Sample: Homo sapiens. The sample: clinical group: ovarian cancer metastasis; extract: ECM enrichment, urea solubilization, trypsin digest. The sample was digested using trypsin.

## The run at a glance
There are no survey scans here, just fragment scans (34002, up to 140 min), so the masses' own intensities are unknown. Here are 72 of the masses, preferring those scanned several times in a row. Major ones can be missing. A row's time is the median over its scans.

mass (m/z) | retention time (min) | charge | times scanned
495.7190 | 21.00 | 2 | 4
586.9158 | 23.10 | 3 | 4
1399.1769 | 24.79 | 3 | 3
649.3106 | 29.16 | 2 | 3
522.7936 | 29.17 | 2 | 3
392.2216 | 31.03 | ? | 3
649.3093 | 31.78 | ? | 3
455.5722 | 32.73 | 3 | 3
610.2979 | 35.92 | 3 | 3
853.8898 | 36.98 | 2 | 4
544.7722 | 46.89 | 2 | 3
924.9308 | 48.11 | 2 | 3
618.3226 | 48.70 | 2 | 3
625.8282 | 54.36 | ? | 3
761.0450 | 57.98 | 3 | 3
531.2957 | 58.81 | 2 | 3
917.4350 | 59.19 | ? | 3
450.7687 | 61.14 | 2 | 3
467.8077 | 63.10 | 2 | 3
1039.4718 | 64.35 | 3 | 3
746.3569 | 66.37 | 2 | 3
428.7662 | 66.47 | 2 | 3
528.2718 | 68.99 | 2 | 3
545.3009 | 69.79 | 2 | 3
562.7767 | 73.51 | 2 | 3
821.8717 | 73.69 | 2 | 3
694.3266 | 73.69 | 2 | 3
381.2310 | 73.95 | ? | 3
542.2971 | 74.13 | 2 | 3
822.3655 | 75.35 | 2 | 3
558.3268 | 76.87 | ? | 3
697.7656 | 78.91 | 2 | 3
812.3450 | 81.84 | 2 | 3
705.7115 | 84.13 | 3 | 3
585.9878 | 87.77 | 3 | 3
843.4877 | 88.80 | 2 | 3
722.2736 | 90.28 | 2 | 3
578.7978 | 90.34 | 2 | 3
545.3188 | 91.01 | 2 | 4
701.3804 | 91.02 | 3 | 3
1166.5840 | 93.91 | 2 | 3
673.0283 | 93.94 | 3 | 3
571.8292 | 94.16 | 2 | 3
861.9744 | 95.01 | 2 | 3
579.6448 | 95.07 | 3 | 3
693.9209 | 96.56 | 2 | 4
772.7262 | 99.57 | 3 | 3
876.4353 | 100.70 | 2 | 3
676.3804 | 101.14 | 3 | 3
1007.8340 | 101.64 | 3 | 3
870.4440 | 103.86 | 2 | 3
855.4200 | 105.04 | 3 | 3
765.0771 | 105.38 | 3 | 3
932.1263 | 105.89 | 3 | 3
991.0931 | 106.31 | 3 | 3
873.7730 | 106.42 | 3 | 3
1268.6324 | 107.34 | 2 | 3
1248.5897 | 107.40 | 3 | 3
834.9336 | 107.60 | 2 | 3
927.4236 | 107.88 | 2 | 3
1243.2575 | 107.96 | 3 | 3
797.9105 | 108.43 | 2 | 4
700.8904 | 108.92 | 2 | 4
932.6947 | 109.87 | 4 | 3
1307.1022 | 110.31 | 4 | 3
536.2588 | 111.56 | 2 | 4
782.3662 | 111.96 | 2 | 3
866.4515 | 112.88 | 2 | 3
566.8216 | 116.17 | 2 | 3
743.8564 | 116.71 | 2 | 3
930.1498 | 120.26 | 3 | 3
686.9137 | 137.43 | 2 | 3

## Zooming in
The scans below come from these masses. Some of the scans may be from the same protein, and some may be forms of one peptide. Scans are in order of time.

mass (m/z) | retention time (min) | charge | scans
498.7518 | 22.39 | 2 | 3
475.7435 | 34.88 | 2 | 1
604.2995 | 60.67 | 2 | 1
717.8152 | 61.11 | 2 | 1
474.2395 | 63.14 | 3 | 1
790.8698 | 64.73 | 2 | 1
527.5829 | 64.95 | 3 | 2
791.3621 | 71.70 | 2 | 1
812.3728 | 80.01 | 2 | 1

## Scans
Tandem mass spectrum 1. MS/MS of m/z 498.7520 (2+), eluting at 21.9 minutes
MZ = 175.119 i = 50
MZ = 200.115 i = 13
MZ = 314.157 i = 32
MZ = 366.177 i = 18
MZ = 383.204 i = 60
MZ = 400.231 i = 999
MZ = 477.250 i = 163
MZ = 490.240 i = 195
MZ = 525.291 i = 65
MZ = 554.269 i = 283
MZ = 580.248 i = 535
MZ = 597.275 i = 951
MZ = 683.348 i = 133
Peak assignments: y1 175.12 | b1 200.12 | b2 314.16 | y3-NH3 383.20 | y3 400.23 | p-NH3++ 490.24 | b5-NH3 580.25 | b5 597.28 | y6 683.35
Shortlist: {"[Carbamyl]-RNPADPQR": "85%"}
Protein: EGF-containing fibulin-like extracellular matrix protein 1 (EFEMP1, Q12805)

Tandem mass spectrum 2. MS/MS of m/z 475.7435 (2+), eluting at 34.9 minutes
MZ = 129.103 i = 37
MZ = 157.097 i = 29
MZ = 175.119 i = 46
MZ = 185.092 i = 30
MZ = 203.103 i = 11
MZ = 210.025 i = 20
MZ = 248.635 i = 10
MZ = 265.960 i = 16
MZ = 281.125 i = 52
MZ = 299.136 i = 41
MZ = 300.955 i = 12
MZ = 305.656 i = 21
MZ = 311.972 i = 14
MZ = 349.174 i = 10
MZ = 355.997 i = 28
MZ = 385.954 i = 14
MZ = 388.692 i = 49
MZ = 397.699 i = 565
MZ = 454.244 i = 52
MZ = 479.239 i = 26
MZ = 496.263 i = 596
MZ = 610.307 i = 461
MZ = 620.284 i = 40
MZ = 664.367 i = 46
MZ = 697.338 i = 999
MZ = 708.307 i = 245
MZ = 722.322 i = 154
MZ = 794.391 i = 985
Peak assignments: a1 129.10 | b1 157.10 | y1 175.12 | int(PS) 185.09 | y4++ 248.64 | int(PSN-H2O) 281.13 | int(PSN) 299.14 | y5++ 305.66 | y6++ 349.17 | b7++ 388.69 | y7++ 397.70 | y4-NH3 479.24 | y4 496.26 | y5 610.31 | int(PSNPSH) 620.28 | y6 697.34 | y7 794.39
Shortlist: {"[Carbamyl]-IPSNPSHR": "90%"}
Protein: EGF-containing fibulin-like extracellular matrix protein 1 (EFEMP1, Q12805)

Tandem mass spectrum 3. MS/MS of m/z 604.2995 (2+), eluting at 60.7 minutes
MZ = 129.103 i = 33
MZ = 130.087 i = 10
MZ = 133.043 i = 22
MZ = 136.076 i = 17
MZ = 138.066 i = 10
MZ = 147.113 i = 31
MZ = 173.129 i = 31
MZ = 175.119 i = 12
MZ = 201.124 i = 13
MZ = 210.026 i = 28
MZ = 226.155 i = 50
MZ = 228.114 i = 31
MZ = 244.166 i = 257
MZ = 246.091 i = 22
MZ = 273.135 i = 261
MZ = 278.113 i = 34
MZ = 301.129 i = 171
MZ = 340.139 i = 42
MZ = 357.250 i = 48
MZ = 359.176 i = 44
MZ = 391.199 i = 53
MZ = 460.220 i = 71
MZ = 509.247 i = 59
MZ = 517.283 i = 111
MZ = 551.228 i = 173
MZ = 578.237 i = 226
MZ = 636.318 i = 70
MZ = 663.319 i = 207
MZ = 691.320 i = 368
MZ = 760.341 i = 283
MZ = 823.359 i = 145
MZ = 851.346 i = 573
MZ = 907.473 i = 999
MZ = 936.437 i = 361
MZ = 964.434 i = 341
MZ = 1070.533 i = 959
Peak assignments: y1-H2O 129.10 | y1-NH3 130.09 | Imm-C(cam) 133.04 | Imm-Y 136.08 | y1 147.11 | y2-H2O 226.16 | y2 244.17 | a2 273.14 | int(YGG) 278.11 | b2 301.13 | b3-H2O 340.14 | y3 357.25 | int(GGYL) 391.20 | y4 517.28 | b5 578.24 | b6 691.32 | a7 823.36 | b7 851.35 | y8 907.47 | a8 936.44 | b8 964.43 | y9 1070.53
Shortlist: {"HYGGYLC[Carbamidomethyl]LPK": "99%"}
Protein: EGF-containing fibulin-like extracellular matrix protein 1 (EFEMP1, Q12805)

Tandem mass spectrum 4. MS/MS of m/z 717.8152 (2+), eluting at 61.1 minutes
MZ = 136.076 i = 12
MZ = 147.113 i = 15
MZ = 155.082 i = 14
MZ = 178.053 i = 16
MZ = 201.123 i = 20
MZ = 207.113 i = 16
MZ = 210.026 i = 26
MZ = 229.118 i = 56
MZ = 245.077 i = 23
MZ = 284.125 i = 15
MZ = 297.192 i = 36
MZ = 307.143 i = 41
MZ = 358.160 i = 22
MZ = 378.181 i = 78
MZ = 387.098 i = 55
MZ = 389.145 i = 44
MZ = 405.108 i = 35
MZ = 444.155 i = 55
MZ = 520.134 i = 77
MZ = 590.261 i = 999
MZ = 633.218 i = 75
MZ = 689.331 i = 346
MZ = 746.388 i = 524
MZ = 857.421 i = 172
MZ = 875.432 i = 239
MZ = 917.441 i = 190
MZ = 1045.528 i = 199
Peak assignments: y1 147.11 | a2 201.12 | b2 229.12 | int(DE) 245.08 | int(PDA) 284.13 | y2 307.14 | b3 358.16 | y3 378.18 | int(DEC[Carbamidomethyl]-H2O) 387.10 | int(DEC[Carbamidomethyl]) 405.11 | int(PDAC[Carbamidomethyl]) 444.16 | int(DEC[Carbamidomethyl]D) 520.13 | y5 590.26 | b5 633.22 | y6 689.33 | y8 917.44
Shortlist: {"IDEC[Carbamidomethyl]DIVPDAC[Carbamidomethyl]K": "99%"}
Protein: EGF-containing fibulin-like extracellular matrix protein 1 (EFEMP1, Q12805)

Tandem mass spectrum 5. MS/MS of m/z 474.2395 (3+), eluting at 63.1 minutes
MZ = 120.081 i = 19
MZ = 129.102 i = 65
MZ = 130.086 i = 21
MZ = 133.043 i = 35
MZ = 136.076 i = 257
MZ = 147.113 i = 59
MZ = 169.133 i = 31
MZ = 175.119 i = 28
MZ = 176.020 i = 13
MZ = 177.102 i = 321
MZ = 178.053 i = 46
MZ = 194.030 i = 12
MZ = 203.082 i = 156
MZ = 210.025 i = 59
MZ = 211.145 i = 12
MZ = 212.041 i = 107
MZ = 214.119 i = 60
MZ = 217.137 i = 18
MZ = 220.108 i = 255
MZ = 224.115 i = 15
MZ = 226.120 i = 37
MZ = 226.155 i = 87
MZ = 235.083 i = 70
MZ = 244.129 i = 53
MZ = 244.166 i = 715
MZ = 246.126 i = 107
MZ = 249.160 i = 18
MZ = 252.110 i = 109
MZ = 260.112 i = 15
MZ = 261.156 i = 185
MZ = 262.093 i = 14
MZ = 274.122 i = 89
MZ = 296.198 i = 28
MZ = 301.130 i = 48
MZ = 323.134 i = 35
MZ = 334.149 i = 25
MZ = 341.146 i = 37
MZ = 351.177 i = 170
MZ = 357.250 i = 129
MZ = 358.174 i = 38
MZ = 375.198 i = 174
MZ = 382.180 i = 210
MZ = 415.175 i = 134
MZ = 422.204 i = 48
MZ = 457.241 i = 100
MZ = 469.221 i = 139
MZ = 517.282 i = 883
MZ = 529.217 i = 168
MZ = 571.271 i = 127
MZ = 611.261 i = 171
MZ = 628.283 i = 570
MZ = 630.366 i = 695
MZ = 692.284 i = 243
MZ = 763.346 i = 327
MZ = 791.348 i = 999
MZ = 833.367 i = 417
Compared with scan 3, this peptide measures about 213.11 Da heavier. Recurring here: that scan's y1, y2, y3 and y4. Moved by the same mass: that scan's b5 to 791.35 (b7 here).
Peak assignments: y1-H2O 129.10 | y1-NH3 130.09 | Imm-C(cam) 133.04 | Imm-Y 136.08 | y1 147.11 | int(LP) 211.15 | b2 214.12 | int(NH-CO) 224.12 | y2-H2O 226.16 | y2 244.17 | int(LC[Carbamidomethyl]-CO) 246.13 | int(NH) 252.11 | int(LC[Carbamidomethyl]) 274.12 | int(HY) 301.13 | b3-NH3 334.15 | b3 351.18 | y3 357.25 | int(NHY) 415.18 | y4 517.28 | b6-NH3 611.26 | b6 628.28 | y5 630.37 | b7 791.35
Shortlist: {"VNHYGGYLC[Carbamidomethyl]LPK": "99%"}
Protein: EGF-containing fibulin-like extracellular matrix protein 1 (EFEMP1, Q12805)

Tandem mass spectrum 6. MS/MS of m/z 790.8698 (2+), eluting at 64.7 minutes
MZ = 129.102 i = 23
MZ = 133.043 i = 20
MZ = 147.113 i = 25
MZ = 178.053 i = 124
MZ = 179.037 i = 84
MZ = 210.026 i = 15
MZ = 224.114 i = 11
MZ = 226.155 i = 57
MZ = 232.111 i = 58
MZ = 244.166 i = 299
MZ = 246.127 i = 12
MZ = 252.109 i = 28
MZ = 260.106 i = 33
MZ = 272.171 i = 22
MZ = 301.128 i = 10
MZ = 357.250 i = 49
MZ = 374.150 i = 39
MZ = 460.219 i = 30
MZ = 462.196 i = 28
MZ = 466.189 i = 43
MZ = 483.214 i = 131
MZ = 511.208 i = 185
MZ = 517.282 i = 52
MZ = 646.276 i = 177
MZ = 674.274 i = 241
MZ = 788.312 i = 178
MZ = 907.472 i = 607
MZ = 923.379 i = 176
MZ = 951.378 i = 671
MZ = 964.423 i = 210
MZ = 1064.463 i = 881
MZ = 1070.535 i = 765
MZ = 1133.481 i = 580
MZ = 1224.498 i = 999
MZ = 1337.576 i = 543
Compared with scan 5, this peptide measures about 160.03 Da heavier. The peaks in common include scan 5's y1, y2, y3 and y4. Moved by the same mass: that scan's b2 to 374.15 (b3 here), b3 to 511.21 (b4 here), b6 to 788.31 (b7 here), b7 to 951.38 (b8 here).
Peak assignments: y1-H2O 129.10 | a1 133.04 | y1 147.11 | int(NH-CO) 224.11 | y2-H2O 226.16 | a2 232.11 | y2 244.17 | int(NH) 252.11 | b2 260.11 | int(HY) 301.13 | y3 357.25 | b3 374.15 | a4 483.21 | b4 511.21 | y4 517.28 | a5 646.28 | b5 674.27 | b7 788.31 | y8 907.47 | a8 923.38 | b8 951.38 | b9 1064.46 | y9 1070.54 | b10 1224.50 | b11 1337.58
Shortlist: {"C[Carbamidomethyl]VNHYGGYLC[Carbamidomethyl]LPK": "99%"}
Protein: EGF-containing fibulin-like extracellular matrix protein 1 (EFEMP1, Q12805)

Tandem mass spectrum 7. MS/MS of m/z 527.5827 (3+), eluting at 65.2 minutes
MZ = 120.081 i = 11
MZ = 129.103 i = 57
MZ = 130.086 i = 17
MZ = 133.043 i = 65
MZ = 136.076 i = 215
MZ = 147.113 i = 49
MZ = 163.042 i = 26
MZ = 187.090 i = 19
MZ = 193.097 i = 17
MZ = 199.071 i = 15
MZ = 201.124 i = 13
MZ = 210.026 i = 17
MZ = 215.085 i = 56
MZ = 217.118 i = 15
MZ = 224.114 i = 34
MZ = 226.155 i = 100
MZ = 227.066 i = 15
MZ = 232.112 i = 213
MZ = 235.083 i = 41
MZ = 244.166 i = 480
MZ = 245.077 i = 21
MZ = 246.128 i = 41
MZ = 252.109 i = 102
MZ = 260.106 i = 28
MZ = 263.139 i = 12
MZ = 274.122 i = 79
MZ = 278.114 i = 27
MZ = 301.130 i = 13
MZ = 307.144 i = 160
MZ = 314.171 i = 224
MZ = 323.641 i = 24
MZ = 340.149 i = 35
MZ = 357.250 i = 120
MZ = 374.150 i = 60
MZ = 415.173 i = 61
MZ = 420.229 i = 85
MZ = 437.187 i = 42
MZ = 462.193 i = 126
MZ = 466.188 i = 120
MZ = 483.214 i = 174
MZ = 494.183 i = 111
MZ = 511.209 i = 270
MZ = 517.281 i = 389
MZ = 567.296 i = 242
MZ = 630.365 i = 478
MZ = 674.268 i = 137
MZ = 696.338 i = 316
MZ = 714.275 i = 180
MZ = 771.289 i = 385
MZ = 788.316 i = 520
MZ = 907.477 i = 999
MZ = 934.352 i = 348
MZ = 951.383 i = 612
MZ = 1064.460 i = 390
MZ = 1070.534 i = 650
The same neutral mass as scan 6, in a different charge state and at about the same time. Shared peaks include scan 6's b8, b9, y1, y2, y3, y4, y8 and y9.
Peak assignments: y1-H2O 129.10 | y1-NH3 130.09 | a1 133.04 | Imm-Y 136.08 | y1 147.11 | int(NH-CO) 224.11 | y2-H2O 226.16 | a2 232.11 | y2 244.17 | int(LC[Carbamidomethyl]-CO) 246.13 | int(NH) 252.11 | b2 260.11 | int(LC[Carbamidomethyl]) 274.12 | int(YGG) 278.11 | int(HY) 301.13 | y3 357.25 | b3 374.15 | int(NHY) 415.17 | int(YLC[Carbamidomethyl]) 437.19 | a4 483.21 | b4-NH3 494.18 | b4 511.21 | y4 517.28 | y5 630.37 | b5 674.27 | b7-NH3 771.29 | b7 788.32 | y8 907.48 | b8-NH3 934.35 | b8 951.38 | b9 1064.46 | y9 1070.53
Shortlist: {"C[Carbamidomethyl]VNHYGGYLC[Carbamidomethyl]LPK": "99%"}
Protein: EGF-containing fibulin-like extracellular matrix protein 1 (EFEMP1, Q12805)

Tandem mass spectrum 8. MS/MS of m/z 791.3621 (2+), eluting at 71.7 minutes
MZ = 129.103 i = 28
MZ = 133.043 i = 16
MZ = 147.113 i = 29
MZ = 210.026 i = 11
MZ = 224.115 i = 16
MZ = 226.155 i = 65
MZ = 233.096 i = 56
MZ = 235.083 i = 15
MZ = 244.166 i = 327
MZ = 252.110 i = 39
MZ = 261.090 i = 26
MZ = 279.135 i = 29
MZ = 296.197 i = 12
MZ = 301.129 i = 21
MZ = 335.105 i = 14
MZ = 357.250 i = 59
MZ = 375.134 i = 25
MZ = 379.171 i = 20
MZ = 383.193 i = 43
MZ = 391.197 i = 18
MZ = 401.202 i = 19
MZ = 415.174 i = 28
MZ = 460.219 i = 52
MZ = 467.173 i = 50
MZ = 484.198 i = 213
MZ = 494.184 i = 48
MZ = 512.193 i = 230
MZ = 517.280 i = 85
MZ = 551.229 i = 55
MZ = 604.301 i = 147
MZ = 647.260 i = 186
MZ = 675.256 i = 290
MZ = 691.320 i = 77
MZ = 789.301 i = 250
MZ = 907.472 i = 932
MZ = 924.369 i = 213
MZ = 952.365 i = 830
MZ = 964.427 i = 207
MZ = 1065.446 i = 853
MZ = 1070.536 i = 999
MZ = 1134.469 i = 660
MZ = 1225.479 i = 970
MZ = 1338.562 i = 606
Relative to scan 7, the neutral mass is about 0.98 Da heavier. Recurring here: scan 7's y1, y2, y3, y4, y8 and y9. Moved by the same mass: scan 7's b3 to 375.13, b4 to 512.19, b5 to 675.26, b7 to 789.30, b8 to 952.37.
Peak assignments: y1-H2O 129.10 | a1 133.04 | y1 147.11 | y2-H2O 226.16 | y2 244.17 | int(HY) 301.13 | y3 357.25 | b3 375.13 | int(GGYL) 391.20 | int(HYGG) 415.17 | a4 484.20 | b4-H2O 494.18 | b4 512.19 | y4 517.28 | y10++ 604.30 | a5 647.26 | b5 675.26 | b7 789.30 | y8 907.47 | a8 924.37 | b8 952.37 | b9 1065.45 | y9 1070.54 | b10 1225.48 | b11 1338.56
Shortlist: {"C[Carbamidomethyl]VN[Deamidated]HYGGYLC[Carbamidomethyl]LPK": "85%"}
Protein: EGF-containing fibulin-like extracellular matrix protein 1 (EFEMP1, Q12805)

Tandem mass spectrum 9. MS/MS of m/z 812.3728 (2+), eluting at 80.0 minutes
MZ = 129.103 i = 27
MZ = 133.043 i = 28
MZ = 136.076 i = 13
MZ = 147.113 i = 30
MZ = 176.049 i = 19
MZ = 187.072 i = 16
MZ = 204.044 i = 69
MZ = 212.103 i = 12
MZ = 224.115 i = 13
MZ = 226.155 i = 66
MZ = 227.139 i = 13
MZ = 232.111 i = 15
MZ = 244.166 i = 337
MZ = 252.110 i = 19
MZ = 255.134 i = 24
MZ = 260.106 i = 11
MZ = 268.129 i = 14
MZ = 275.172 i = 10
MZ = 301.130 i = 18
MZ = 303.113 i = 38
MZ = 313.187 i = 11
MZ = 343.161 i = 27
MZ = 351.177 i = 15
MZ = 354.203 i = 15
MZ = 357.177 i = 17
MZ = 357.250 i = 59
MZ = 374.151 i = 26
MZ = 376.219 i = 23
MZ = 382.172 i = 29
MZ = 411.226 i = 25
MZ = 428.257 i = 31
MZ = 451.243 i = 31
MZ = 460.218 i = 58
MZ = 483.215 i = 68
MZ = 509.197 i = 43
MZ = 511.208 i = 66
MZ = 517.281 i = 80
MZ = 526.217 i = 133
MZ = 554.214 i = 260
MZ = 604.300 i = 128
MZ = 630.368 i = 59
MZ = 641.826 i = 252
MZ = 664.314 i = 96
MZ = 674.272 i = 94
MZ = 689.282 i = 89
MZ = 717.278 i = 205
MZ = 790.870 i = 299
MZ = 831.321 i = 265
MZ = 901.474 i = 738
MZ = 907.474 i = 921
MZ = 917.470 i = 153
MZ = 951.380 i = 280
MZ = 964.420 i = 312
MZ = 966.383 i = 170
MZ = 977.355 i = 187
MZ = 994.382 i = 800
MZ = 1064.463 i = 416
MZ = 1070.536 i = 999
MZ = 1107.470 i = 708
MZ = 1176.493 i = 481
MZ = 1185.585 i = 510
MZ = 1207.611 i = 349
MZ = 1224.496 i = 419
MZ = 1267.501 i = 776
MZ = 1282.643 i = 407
Compared with scan 7, this peptide measures about 43.00 Da heavier. The peaks in common include that scan's y1, y2, y3, y4, y5, y8 and y9. Moved by the same mass: scan 7's b2 to 303.11, b4 to 554.21, b5 to 717.28, b7 to 831.32, b8 to 994.38.
Peak assignments: y1-H2O 129.10 | Imm-C(cam) 133.04 | Imm-Y 136.08 | y1 147.11 | a1 176.05 | b1 204.04 | int(NH-CO) 224.12 | y2-H2O 226.16 | y2-NH3 227.14 | y2 244.17 | int(NH) 252.11 | int(HY) 301.13 | b2 303.11 | int(VNH) 351.18 | y3 357.25 | y4 517.28 | a4 526.22 | b4 554.21 | y10++ 604.30 | y5 630.37 | a5 689.28 | b5 717.28 | b7 831.32 | y8 907.47 | b8-NH3 977.36 | b8 994.38 | y9 1070.54 | b9 1107.47 | b10 1267.50
Shortlist: {"[Carbamyl]-C[Carbamidomethyl]VNHYGGYLC[Carbamidomethyl]LPK": "90%"}
Protein: EGF-containing fibulin-like extracellular matrix protein 1 (EFEMP1, Q12805)

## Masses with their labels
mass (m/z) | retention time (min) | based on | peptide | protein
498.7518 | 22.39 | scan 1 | [Carbamyl]-RNPADPQR | EFEMP1
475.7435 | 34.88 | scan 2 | [Carbamyl]-IPSNPSHR | EFEMP1
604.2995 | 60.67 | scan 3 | HYGGYLC[Carbamidomethyl]LPK | EFEMP1
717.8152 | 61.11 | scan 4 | IDEC[Carbamidomethyl]DIVPDAC[Carbamidomethyl]K | EFEMP1
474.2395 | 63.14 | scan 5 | VNHYGGYLC[Carbamidomethyl]LPK | EFEMP1
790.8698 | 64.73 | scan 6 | C[Carbamidomethyl]VNHYGGYLC[Carbamidomethyl]LPK | EFEMP1
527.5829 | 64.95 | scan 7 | C[Carbamidomethyl]VNHYGGYLC[Carbamidomethyl]LPK | EFEMP1
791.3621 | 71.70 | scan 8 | C[Carbamidomethyl]VN[Deamidated]HYGGYLC[Carbamidomethyl]LPK | EFEMP1
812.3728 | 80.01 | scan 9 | [Carbamyl]-C[Carbamidomethyl]VNHYGGYLC[Carbamidomethyl]LPK | EFEMP1

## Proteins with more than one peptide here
- Scans 1, 2, 3, 4, 5, 6, 7, 8 and 9: 6 peptides of EGF-containing fibulin-like extracellular matrix protein 1 (EFEMP1, Q12805). These scans cover residues 45-56, 61-73 and 141-156 of its 493 residues.